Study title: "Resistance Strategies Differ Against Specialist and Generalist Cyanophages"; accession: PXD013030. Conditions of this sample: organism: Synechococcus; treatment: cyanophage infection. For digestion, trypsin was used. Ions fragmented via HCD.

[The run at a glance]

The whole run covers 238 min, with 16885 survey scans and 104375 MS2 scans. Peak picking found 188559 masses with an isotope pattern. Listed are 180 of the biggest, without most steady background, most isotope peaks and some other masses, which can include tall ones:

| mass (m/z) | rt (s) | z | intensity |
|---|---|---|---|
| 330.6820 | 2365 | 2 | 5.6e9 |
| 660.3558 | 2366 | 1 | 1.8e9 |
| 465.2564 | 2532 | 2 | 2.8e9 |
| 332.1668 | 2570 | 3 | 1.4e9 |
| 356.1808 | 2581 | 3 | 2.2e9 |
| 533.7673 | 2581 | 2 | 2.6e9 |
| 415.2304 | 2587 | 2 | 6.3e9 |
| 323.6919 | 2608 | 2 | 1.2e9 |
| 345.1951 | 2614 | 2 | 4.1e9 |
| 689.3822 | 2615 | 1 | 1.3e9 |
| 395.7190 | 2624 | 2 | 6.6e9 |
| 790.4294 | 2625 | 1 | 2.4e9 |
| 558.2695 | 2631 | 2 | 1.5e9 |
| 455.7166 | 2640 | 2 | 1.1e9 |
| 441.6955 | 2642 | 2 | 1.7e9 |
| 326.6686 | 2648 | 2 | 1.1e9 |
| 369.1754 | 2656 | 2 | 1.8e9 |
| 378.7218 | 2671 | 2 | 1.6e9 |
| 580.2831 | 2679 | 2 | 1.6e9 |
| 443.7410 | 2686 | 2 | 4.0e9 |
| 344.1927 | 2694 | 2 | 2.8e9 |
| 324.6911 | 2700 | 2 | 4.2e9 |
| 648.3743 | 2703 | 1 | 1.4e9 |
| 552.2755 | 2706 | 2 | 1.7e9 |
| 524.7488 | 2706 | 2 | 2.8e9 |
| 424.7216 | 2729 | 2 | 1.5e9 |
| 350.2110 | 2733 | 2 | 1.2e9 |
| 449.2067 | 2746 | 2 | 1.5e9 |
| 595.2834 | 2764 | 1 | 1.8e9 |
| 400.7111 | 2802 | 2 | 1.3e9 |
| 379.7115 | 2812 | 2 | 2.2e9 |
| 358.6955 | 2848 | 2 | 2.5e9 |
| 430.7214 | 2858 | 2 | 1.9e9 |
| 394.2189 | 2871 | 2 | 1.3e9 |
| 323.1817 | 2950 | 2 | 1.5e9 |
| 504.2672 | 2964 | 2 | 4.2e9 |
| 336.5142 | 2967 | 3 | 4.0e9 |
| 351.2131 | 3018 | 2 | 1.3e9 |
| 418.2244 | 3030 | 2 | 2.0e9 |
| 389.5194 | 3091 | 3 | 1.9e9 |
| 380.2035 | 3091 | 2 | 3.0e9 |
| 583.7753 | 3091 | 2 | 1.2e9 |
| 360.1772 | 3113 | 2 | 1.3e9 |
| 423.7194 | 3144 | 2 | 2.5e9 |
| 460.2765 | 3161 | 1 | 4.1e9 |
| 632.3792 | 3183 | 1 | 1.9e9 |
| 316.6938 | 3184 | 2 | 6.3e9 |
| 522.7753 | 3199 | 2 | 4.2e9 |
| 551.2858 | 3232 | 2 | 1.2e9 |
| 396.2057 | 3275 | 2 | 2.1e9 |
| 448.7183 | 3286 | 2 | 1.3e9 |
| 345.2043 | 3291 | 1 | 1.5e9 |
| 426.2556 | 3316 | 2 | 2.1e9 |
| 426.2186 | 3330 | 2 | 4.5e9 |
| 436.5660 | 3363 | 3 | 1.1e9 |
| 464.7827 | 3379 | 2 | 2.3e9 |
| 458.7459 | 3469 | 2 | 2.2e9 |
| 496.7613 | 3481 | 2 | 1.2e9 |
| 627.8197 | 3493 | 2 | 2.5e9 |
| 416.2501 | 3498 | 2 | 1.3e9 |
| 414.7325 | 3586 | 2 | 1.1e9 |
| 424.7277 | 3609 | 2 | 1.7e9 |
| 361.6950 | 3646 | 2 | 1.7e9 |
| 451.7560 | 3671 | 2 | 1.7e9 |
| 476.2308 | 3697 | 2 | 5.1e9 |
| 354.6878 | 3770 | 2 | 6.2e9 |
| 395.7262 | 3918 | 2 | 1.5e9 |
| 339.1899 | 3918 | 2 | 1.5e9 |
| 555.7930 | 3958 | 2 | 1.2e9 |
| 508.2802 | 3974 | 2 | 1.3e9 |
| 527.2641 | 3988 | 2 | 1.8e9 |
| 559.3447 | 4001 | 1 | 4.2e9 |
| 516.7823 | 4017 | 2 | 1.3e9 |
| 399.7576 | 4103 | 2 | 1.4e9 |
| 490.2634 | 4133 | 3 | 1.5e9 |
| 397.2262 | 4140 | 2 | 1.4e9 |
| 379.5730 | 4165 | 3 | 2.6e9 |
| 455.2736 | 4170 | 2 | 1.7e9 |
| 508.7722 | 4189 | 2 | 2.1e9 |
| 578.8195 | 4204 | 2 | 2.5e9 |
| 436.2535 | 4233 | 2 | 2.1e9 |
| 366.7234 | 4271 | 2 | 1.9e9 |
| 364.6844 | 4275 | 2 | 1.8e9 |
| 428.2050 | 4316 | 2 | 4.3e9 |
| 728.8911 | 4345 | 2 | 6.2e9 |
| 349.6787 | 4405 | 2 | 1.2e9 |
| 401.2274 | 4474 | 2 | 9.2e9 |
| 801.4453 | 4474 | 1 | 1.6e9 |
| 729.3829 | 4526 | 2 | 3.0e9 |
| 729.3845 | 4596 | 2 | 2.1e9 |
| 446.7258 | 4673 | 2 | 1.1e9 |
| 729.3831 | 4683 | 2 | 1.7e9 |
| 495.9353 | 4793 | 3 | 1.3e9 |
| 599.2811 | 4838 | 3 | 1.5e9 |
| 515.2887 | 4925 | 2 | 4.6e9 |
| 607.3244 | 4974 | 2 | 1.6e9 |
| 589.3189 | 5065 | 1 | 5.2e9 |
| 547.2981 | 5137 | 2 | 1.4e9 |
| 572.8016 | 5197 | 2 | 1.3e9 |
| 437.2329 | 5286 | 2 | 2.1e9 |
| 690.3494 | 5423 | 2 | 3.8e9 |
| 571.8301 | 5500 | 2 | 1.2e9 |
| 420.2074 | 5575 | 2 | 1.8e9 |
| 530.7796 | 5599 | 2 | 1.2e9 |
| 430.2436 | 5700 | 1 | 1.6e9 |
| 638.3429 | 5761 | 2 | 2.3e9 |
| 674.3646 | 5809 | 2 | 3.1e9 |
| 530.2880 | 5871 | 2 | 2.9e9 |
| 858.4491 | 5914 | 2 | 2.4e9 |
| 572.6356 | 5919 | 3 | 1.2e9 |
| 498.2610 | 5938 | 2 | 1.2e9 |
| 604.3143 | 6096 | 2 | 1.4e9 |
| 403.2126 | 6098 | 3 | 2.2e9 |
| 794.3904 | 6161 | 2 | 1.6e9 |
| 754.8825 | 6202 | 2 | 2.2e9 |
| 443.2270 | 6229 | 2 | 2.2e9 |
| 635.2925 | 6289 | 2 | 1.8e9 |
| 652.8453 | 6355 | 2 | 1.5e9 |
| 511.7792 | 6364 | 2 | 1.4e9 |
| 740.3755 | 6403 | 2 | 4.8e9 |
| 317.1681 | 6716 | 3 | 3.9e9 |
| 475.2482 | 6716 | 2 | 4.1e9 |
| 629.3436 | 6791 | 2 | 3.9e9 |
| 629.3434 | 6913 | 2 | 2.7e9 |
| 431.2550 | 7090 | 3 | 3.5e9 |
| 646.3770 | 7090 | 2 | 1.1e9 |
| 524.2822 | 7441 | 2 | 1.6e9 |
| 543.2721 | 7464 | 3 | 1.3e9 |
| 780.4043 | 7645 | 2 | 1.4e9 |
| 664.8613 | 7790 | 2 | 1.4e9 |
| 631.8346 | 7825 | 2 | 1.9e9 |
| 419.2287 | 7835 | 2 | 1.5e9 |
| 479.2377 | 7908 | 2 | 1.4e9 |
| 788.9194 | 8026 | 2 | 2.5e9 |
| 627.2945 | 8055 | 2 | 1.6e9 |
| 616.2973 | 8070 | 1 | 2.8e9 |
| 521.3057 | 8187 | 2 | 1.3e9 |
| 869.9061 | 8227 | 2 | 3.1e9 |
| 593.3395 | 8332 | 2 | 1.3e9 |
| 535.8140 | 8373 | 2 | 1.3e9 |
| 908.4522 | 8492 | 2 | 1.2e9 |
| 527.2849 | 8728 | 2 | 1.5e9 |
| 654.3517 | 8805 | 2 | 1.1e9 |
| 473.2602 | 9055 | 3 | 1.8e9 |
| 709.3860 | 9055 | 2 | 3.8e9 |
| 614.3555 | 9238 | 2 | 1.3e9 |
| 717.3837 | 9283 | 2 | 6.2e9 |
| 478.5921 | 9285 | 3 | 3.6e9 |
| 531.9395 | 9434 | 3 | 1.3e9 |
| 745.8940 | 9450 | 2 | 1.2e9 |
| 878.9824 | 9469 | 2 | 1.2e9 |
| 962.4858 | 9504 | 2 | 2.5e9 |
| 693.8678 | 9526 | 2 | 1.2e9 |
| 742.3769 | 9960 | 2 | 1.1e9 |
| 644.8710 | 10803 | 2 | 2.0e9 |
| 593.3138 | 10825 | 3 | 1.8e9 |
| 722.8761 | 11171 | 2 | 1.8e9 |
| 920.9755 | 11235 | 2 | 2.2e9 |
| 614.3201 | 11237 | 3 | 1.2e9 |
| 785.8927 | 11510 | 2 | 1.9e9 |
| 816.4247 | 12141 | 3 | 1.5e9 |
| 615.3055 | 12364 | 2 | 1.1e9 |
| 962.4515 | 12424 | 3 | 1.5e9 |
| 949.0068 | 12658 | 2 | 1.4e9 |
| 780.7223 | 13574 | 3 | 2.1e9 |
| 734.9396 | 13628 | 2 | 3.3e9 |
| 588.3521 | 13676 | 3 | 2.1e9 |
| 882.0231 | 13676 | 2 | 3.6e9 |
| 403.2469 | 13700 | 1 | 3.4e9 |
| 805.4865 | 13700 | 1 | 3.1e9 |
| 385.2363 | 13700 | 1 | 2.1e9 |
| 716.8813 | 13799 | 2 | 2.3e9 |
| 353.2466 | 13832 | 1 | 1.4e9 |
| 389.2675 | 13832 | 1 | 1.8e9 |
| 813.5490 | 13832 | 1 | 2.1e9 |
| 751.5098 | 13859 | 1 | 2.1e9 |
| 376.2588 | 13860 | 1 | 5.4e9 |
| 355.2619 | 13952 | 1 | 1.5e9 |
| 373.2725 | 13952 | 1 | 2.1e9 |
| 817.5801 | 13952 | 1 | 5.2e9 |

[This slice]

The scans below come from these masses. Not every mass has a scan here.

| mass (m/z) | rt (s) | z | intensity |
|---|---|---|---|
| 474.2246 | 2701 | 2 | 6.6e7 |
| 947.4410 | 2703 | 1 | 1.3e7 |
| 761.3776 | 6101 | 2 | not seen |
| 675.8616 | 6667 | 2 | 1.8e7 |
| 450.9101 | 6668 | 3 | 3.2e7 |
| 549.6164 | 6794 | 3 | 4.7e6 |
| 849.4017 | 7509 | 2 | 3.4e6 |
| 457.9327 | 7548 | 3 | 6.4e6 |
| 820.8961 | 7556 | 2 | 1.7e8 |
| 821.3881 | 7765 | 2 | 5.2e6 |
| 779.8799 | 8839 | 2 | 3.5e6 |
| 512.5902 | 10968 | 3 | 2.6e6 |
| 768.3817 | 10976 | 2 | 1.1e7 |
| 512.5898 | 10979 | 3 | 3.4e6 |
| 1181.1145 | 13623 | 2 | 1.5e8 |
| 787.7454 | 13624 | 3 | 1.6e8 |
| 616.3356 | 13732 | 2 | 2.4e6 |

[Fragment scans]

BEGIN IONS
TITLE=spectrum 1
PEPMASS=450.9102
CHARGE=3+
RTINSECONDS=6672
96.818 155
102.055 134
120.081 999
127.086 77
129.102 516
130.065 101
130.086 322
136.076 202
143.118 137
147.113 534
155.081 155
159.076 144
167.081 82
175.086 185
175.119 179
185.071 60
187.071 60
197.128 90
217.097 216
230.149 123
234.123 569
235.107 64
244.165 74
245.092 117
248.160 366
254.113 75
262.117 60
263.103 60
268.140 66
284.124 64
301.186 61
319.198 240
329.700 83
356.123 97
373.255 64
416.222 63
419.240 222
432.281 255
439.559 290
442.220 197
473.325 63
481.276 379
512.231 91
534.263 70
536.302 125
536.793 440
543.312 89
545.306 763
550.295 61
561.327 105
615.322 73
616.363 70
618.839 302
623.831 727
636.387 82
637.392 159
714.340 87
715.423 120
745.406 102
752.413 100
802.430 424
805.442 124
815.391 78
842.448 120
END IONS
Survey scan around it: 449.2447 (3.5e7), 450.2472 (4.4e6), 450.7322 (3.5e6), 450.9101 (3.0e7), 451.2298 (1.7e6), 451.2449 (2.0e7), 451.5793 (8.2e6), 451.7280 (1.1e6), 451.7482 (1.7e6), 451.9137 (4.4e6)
Best candidate: NFQRPFELATK
Estimated probability: 99%
Fragment ions: 102.055 = immonium E, 120.081 = immonium F, 129.102 = y1-H2O, 130.086 = y1-NH3, 147.113 = y1, 230.149 = y2-H2O, 234.123 = a2, 245.092 = b2-NH3, 248.160 = y2, 262.117 = b2, 301.186 = y3-H2O, 319.198 = y3, 432.281 = y4, 481.276 = y8 2+, 536.302 = y9-H2O 2+, 536.793 = y9-NH3 2+, 543.312 = y5-H2O, 545.306 = y9 2+, 561.327 = y5, 618.839 = y10 2+, 805.442 = y7

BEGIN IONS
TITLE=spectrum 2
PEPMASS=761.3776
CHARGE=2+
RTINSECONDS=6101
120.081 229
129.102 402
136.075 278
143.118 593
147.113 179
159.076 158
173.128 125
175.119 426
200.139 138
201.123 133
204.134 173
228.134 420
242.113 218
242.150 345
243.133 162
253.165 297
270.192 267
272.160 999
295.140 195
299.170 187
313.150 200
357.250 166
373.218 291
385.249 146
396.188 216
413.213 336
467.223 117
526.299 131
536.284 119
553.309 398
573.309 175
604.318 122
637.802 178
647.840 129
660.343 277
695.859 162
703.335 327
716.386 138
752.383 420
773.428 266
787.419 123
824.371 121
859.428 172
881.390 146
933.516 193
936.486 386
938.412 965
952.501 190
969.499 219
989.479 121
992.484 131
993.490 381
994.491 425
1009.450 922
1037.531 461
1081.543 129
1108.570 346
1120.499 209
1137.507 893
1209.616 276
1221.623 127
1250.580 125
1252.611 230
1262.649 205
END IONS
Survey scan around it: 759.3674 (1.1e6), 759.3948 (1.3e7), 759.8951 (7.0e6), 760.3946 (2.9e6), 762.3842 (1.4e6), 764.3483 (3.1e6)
Best candidate: PGSATATYLSGVQNR
Estimated probability: 90%
Fragment ions: 136.075 = immonium Y, 175.119 = y1, 242.113 = b3, 295.140 = b4-H2O, 313.150 = b4, 396.188 = b5-H2O, 467.223 = b6-H2O, 573.309 = y5, 660.343 = y6, 752.383 = precursor-H2O 2+, 773.428 = y7, 936.486 = y8, 1037.531 = y9, 1108.570 = y10, 1209.616 = y11, 1262.649 = y12-H2O

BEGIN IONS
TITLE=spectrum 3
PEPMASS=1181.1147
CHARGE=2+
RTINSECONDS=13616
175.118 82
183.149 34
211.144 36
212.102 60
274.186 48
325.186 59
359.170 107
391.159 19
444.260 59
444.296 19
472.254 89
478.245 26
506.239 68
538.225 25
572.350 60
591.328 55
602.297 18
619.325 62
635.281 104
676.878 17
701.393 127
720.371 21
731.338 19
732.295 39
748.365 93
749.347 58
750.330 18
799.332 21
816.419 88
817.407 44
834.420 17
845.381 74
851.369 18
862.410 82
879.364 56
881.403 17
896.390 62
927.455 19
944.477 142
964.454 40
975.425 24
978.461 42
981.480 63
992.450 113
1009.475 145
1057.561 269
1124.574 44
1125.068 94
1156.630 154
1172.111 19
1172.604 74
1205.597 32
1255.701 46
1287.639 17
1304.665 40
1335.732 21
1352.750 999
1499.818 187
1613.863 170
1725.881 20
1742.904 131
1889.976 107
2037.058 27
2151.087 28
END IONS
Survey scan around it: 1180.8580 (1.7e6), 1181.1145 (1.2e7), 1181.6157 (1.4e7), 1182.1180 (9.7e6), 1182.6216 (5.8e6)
Best candidate: LPNFFENFPVVLQDEQGIVR
Estimated probability: 99%
Fragment ions: 175.118 = y1, 183.149 = a2, 211.144 = b2, 212.102 = int PN, 274.186 = y2, 325.186 = b3, 359.170 = int PNF, 391.159 = int FEN, 444.260 = a4, 444.296 = y4, 472.254 = b4, 506.239 = int PNFF, 538.225 = int NFFE, 572.350 = y5, 591.328 = a5, 602.297 = b5-NH3, 619.325 = b5, 635.281 = int PNFFE, 676.878 = y12 2+, 701.393 = y6, 720.371 = a6, 731.338 = b6-NH3, 748.365 = b6, 816.419 = y7, 845.381 = b7-NH3, 862.410 = b7, 927.455 = y8-NH3, 944.477 = y8, 981.480 = a8, 992.450 = b8-NH3, 1009.475 = b8, 1057.561 = y9, 1124.574 = y19 2+, 1125.068 = y19 2+ isotope, 1156.630 = y10, 1172.111 = precursor-H2O 2+, 1172.604 = precursor-NH3 2+, 1205.597 = b10, 1255.701 = y11, 1287.639 = b11-NH3, 1304.665 = b11, 1335.732 = y12-NH3, 1352.750 = y12, 1499.818 = y13, 1613.863 = y14, 1725.881 = y15-NH3, 1742.904 = y15, 1889.976 = y16, 2151.087 = y18

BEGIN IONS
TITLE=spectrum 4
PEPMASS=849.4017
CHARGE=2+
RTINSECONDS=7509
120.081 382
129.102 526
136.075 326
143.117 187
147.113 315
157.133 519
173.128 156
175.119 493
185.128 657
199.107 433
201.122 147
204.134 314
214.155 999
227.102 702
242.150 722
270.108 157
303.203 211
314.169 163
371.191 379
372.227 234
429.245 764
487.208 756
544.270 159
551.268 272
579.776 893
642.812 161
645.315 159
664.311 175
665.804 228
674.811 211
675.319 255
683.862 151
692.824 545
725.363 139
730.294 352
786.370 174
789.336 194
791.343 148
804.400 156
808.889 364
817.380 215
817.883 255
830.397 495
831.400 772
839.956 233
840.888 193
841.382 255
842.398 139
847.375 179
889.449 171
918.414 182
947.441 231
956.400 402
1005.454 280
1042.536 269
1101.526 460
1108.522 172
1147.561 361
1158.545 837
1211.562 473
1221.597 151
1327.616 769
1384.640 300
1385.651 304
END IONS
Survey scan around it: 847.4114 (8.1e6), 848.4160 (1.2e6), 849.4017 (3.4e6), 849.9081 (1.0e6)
Best candidate: ALEPEPGDMLTD[+57.0215]PQK
Estimated probability: 35%
Next best: ALEPEPGDMLTDPQK[+57.0215] 15%; none of these 50%
Positional isomers that this scan does not fully resolve.
Fragment ions, taking the likeliest candidate: 129.102 = y1-H2O, 147.113 = y1, 157.133 = a2, 185.128 = b2, 270.108 = int PGD, 314.169 = b3, 372.227 = y3, 544.270 = y4, 579.776 = y10 2+, 645.315 = y5, 692.824 = y12 2+, 840.888 = precursor-NH3 2+, 889.449 = y7, 1158.545 = y10, 1384.640 = y12, 1385.651 = y12 isotope

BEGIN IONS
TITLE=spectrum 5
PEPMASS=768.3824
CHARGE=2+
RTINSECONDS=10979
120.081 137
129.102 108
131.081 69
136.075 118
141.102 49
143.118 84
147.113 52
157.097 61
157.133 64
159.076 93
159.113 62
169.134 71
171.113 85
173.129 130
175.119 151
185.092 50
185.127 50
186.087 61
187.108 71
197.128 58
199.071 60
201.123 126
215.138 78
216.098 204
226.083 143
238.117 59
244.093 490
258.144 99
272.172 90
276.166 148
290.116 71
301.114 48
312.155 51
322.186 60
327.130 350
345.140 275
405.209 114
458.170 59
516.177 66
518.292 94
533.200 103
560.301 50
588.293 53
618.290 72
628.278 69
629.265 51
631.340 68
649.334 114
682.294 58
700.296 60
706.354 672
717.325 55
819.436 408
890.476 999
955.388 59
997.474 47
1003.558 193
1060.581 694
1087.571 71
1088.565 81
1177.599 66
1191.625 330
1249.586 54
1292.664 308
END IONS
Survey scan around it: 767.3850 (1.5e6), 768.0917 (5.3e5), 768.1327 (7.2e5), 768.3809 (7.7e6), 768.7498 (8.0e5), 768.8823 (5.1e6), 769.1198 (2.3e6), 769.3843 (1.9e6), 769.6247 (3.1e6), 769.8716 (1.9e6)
Best candidate: NETMGIALGMIETR
Estimated probability: 99%
Fragment ions: 143.118 = int GI-CO, 157.133 = int IA-CO, 171.113 = int GI, 175.119 = y1, 185.127 = int IA, 216.098 = a2, 226.083 = b2-H2O, 244.093 = b2, 276.166 = y2, 290.116 = int TMG, 327.130 = b3-H2O, 345.140 = b3, 405.209 = y3, 458.170 = b4-H2O, 516.177 = b5-NH3, 518.292 = y4, 533.200 = b5, 628.278 = b6-H2O, 629.265 = b6-NH3, 649.334 = y5, 700.296 = b7-NH3, 706.354 = y6, 717.325 = b7, 819.436 = y7, 890.476 = y8, 1003.558 = y9, 1060.581 = y10, 1191.625 = y11, 1292.664 = y12

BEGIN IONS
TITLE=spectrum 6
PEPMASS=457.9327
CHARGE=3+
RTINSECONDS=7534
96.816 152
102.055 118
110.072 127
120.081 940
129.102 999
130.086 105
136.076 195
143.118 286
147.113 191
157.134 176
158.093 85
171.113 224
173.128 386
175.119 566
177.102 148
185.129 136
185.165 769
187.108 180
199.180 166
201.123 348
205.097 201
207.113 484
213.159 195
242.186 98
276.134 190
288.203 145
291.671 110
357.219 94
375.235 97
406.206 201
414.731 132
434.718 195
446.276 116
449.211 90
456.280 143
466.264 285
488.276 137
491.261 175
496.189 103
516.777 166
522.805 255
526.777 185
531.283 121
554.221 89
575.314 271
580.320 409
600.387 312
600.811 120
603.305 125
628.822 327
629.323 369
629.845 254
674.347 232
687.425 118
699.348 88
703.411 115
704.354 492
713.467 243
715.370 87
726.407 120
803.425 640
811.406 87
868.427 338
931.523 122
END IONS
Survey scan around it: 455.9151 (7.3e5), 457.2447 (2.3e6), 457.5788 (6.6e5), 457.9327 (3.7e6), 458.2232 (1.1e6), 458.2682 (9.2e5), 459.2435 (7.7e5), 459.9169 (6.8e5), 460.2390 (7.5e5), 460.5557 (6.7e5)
Best candidate: LVDLKVEEASLR
Estimated probability: 99%
Fragment ions: 102.055 = immonium E, 158.093 = y1-NH3, 175.119 = y1, 185.165 = a2, 213.159 = b2, 288.203 = y2, 375.235 = y3, 446.276 = y4, 456.280 = int VDLK, 466.264 = y8 2+, 522.805 = y9 2+, 575.314 = y5, 580.320 = y10 2+, 704.354 = y6, 803.425 = y7, 931.523 = y8

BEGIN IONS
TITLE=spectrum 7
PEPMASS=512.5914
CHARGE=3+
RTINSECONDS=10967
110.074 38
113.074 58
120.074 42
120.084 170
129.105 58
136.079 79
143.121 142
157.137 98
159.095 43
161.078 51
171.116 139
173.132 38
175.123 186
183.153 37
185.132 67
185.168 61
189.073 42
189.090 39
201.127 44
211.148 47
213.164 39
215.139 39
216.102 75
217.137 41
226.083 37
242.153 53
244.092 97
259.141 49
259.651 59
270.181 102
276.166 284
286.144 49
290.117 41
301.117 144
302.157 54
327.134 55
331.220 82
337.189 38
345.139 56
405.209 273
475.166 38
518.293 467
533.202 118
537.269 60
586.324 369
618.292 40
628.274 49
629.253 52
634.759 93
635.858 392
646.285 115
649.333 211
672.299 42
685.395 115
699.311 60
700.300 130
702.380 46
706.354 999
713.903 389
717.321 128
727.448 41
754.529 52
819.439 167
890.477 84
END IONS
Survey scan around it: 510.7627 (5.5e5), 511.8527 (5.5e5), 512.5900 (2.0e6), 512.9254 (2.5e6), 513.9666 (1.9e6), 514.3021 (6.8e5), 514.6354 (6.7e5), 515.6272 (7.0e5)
The same neutral mass as scan 5, at another charge and at about the same time. Recurring here: scan 5's b7, y2, y3, y4, y5, y6, y7 and y8.
Best candidate: NETMGIALGMIETR
Estimated probability: 99%
Fragment ions: 226.083 = b2-H2O, 244.092 = b2, 259.141 = y2-NH3, 259.651 = y4 2+, 276.166 = y2, 290.117 = int TMG, 345.139 = b3, 405.209 = y3, 518.293 = y4, 533.202 = b5, 618.292 = a6, 628.274 = b6-H2O, 646.285 = b6, 649.333 = y5, 699.311 = b7-H2O, 700.300 = b7-NH3, 706.354 = y6, 717.321 = b7, 819.439 = y7, 890.477 = y8

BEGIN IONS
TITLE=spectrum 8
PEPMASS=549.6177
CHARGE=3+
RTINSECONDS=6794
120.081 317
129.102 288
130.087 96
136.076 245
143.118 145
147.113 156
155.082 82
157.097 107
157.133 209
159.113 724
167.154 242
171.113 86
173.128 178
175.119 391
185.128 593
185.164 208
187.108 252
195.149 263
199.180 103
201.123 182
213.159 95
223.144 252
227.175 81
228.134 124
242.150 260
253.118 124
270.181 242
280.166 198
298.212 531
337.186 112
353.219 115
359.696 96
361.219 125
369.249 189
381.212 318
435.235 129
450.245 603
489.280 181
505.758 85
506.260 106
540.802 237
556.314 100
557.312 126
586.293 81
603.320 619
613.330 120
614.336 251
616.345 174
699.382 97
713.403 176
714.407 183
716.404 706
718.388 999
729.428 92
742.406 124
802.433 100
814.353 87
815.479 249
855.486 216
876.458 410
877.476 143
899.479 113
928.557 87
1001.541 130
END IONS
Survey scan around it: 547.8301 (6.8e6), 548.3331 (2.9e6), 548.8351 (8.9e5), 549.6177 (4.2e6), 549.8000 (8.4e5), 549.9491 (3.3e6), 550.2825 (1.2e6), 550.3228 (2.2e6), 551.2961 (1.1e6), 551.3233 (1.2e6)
Best candidate: SVSGEDGSLVLNQSVR
Estimated probability: 99%
Fragment ions: 159.113 = a2, 175.119 = y1, 187.108 = b2, 361.219 = y3, 489.280 = y4, 586.293 = y5-NH3, 603.320 = y5, 699.382 = y6-NH3, 716.404 = y6, 814.353 = b9-H2O, 815.479 = y7, 928.557 = y8

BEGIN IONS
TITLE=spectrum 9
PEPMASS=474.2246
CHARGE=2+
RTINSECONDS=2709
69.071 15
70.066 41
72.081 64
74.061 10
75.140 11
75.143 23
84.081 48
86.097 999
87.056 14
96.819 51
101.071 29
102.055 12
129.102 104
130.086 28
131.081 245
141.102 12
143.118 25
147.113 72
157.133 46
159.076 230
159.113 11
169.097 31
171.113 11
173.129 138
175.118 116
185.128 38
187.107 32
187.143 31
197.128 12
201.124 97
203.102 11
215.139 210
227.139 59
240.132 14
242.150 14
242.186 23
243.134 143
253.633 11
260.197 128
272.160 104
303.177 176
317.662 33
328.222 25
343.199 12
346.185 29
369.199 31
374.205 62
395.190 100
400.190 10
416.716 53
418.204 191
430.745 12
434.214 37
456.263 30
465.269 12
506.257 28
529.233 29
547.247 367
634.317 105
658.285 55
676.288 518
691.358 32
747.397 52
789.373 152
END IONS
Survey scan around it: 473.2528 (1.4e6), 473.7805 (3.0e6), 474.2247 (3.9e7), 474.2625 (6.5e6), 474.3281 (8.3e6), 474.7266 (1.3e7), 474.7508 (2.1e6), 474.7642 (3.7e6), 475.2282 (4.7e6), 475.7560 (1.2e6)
Best candidate: SAIEEN[+0.9840]GAR
Estimated probability: 99%
Fragment ions: 86.097 = immonium L/I, 102.055 = immonium E, 131.081 = a2, 157.133 = int AI-CO, 159.076 = b2, 175.118 = y1, 185.128 = int AI, 215.139 = int IE-CO, 243.134 = int IE, 272.160 = b3, 303.177 = y3, 395.190 = y7 2+, 400.190 = y4-H2O, 418.204 = y4, 529.233 = y5-H2O, 547.247 = y5, 676.288 = y6, 789.373 = y7

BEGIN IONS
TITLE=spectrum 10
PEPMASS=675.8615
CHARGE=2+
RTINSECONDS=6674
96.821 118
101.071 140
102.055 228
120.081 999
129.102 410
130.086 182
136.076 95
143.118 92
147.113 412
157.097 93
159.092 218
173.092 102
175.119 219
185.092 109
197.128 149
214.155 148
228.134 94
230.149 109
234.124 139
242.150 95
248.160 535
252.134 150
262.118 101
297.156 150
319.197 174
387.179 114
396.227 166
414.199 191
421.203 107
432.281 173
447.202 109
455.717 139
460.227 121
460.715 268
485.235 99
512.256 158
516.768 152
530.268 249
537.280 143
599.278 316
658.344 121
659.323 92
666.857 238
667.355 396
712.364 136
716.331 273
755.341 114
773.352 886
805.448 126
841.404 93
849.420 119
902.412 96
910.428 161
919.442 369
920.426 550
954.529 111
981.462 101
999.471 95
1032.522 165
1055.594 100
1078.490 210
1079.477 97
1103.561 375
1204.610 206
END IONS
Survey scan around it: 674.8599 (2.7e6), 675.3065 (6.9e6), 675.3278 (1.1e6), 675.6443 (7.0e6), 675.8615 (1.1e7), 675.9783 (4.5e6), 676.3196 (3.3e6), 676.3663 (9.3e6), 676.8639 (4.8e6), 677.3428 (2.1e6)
The same neutral mass as scan 1, at another charge and at about the same time. Shared peaks include scan 1's b2, y1, y2, y3, y4 and y7.
Best candidate: NFQRPFELATK
Estimated probability: 99%
Fragment ions: 101.071 = immonium Q, 102.055 = immonium E, 120.081 = immonium F, 129.102 = y1-H2O, 130.086 = y1-NH3, 147.113 = y1, 230.149 = y2-H2O, 234.124 = a2, 248.160 = y2, 262.118 = b2, 319.197 = y3, 432.281 = y4, 460.227 = b7 2+, 516.768 = b8 2+, 530.268 = int RPFE, 666.857 = precursor-H2O 2+, 667.355 = precursor-NH3 2+, 805.448 = y7, 902.412 = b7-NH3, 919.442 = b7, 1032.522 = b8, 1103.561 = b9, 1204.610 = b10

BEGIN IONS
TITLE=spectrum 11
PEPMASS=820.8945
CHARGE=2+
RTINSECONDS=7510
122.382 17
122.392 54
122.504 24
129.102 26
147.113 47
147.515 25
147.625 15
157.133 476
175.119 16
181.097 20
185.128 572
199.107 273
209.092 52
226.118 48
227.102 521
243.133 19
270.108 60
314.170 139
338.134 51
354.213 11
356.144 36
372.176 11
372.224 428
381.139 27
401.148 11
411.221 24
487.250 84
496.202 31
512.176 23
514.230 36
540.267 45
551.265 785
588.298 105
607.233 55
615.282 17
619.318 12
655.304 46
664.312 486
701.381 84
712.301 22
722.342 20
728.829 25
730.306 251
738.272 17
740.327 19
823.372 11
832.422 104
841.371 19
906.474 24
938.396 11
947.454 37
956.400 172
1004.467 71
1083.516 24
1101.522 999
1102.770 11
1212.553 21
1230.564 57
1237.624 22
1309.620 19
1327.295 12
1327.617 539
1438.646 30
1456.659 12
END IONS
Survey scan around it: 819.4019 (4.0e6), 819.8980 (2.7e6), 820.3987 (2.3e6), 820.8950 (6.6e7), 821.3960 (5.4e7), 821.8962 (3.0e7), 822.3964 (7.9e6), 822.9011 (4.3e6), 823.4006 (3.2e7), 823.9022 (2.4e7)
Best candidate: ALEPEPGDMLTDPQK
Estimated probability: 99%
Fragment ions: 129.102 = y1-H2O, 147.113 = y1, 157.133 = a2, 185.128 = b2, 199.107 = int EP-CO, 209.092 = int EP-H2O, 226.118 = int PQ, 227.102 = int EP, 243.133 = int LE, 270.108 = int PGD, 314.170 = b3, 338.134 = int EPE-H2O, 354.213 = y3-H2O, 356.144 = int EPE, 372.224 = y3, 401.148 = int PGDM, 411.221 = b4, 487.250 = y4, 496.202 = int PEPGD, 514.230 = int PGDML, 540.267 = b5, 551.265 = y10 2+, 588.298 = y5, 615.282 = int PGDMLT, 655.304 = y12-H2O 2+, 664.312 = y12 2+, 701.381 = y6, 728.829 = y13 2+, 832.422 = y7, 947.454 = y8, 1004.467 = y9, 1083.516 = y10-H2O, 1101.522 = y10, 1212.553 = y11-H2O, 1230.564 = y11, 1327.617 = y12, 1438.646 = y13-H2O, 1456.659 = y13

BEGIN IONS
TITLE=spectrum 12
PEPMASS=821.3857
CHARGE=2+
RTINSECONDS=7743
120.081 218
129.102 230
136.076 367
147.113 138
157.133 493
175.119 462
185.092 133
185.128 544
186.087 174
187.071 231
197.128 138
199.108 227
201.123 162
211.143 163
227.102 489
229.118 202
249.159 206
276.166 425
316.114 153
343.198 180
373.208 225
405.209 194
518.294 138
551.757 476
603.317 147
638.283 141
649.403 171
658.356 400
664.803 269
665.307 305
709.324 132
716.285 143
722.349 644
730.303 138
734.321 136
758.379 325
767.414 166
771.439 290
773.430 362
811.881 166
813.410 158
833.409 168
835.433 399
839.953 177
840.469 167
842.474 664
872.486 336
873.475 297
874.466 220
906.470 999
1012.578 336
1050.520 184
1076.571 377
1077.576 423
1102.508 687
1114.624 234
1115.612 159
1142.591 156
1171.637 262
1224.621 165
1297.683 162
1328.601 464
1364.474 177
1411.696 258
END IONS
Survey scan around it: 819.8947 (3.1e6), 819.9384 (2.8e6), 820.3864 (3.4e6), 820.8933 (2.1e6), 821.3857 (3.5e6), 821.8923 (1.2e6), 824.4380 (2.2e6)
Against scan 11, this peptide measures about 0.98 Da heavier. Shared peaks include that scan's b2 and y1. Moved by the same mass, divided by the ion's charge: that scan's y3 to 373.208, y7 to 833.409, y10 to 1102.508, y10 2+ to 551.757, y12 to 1328.601.
Best candidate: ALEPEPGDMLTDPQ[+0.9840]K
Estimated probability: 75%
Next best: none of these 25%
Fragment ions: 129.102 = y1-H2O, 147.113 = y1, 157.133 = a2, 185.128 = b2, 373.208 = y3, 551.757 = y10 2+, 664.803 = y12 2+, 665.307 = y12 2+ isotope, 833.409 = y7, 1102.508 = y10, 1328.601 = y12

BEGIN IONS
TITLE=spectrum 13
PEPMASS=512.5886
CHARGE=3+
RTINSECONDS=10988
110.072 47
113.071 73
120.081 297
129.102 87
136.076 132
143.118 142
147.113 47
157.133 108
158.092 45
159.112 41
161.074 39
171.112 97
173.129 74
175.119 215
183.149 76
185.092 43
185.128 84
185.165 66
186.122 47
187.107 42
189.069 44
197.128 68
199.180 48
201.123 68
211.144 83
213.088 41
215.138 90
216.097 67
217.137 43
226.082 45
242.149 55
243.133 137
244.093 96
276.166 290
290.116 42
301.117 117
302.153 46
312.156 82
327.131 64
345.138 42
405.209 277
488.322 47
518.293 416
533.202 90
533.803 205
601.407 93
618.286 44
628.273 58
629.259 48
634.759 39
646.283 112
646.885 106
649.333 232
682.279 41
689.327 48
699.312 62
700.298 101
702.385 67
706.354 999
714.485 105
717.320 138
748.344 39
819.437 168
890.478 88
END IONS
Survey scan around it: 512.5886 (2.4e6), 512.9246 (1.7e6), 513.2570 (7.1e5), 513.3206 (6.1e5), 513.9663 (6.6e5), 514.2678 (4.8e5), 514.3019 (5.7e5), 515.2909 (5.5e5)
Same neutral mass as scan 5, at another charge and at about the same time. The peaks in common include scan 5's y1, y2, y3, y4, y5, y6, y7 and y8.
Best candidate: NETMGIALGMIETR
Estimated probability: 99%
Fragment ions: 143.118 = int GI-CO, 157.133 = int IA-CO, 158.092 = y1-NH3, 161.074 = int MG-CO, 171.112 = int GI, 175.119 = y1, 185.128 = int IA, 189.069 = int MG, 215.138 = int IE-CO, 216.097 = a2, 226.082 = b2-H2O, 242.149 = int GIA, 243.133 = int IE, 244.093 = b2, 276.166 = y2, 290.116 = int TMG, 302.153 = int MGI, 327.131 = b3-H2O, 345.138 = b3, 405.209 = y3, 518.293 = y4, 533.202 = b5, 618.286 = a6, 628.273 = b6-H2O, 629.259 = b6-NH3, 646.283 = b6, 649.333 = y5, 689.327 = y6-NH3, 699.312 = b7-H2O, 700.298 = b7-NH3, 706.354 = y6, 717.320 = b7, 819.437 = y7, 890.478 = y8

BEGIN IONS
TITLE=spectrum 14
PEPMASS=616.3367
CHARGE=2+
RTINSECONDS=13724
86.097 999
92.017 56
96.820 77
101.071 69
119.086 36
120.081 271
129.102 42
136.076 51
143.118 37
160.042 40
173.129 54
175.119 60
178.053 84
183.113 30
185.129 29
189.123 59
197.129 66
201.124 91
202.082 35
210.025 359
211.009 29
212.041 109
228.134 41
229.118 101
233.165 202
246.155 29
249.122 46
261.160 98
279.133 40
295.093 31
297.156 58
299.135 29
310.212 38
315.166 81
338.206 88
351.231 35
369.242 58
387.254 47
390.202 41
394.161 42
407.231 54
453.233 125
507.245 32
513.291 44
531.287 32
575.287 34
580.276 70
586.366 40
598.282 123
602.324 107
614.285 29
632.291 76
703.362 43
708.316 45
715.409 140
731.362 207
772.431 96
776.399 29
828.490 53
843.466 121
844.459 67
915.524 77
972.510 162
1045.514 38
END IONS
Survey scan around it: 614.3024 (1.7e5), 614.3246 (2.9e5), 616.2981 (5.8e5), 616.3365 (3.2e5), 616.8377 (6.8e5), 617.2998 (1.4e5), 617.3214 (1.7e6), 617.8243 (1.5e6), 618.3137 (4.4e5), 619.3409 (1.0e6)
Best candidate: STQSLLAQVER
Estimated probability: 99%
Fragment ions: 86.097 = immonium L/I, 101.071 = immonium Q, 175.119 = y1, 299.135 = b3-H2O, 513.291 = y9-H2O 2+, 531.287 = y4, 602.324 = y5, 715.409 = y6, 828.490 = y7, 915.524 = y8

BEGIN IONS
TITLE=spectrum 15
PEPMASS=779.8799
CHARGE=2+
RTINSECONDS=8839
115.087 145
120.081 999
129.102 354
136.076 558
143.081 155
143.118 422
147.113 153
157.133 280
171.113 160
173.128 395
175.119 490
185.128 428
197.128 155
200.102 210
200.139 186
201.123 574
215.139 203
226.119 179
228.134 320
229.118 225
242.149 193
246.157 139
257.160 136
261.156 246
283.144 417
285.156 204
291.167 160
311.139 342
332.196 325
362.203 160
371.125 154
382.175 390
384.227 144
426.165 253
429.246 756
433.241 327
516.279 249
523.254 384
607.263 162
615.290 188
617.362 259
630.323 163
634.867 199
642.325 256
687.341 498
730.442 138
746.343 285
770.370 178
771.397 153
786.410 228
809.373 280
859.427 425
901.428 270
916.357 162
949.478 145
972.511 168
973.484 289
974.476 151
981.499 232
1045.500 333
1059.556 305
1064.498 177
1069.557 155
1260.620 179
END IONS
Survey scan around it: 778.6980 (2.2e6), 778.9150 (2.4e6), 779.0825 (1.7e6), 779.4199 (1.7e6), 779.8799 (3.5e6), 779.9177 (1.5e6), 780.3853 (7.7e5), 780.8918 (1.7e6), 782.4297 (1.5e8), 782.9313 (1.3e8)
Best candidate: LAFYDYVGNSPAKGG
Estimated probability: 99%
Fragment ions: 120.081 = immonium F, 136.076 = immonium Y, 157.133 = a2, 185.128 = b2, 257.160 = int AKG, 261.156 = y3, 332.196 = b3, 382.175 = int AFY, 384.227 = int SPAK, 426.165 = int FYD, 429.246 = y5, 516.279 = y6, 630.323 = y7, 687.341 = y8, 786.410 = y9, 949.478 = y10, 1064.498 = y11

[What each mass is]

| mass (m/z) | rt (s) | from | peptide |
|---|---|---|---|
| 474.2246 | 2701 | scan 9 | SAIEEN[+0.9840]GAR |
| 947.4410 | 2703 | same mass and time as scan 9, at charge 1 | SAIEEN[+0.9840]GAR |
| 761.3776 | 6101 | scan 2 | PGSATATYLSGVQNR |
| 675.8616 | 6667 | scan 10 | NFQRPFELATK |
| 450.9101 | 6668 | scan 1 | NFQRPFELATK |
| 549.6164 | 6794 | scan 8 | SVSGEDGSLVLNQSVR |
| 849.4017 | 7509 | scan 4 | ALEPEPGDMLTD[+57.0215]PQK (only a guess) |
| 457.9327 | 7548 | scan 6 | LVDLKVEEASLR |
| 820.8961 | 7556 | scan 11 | ALEPEPGDMLTDPQK |
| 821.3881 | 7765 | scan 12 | ALEPEPGDMLTDPQ[+0.9840]K (uncertain) |
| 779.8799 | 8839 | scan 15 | LAFYDYVGNSPAKGG |
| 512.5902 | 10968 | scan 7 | NETMGIALGMIETR |
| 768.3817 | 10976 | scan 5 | NETMGIALGMIETR |
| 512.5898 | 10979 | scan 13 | NETMGIALGMIETR |
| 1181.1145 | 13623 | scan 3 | LPNFFENFPVVLQDEQGIVR |
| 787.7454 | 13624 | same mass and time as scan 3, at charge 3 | LPNFFENFPVVLQDEQGIVR |
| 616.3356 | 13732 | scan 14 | STQSLLAQVER |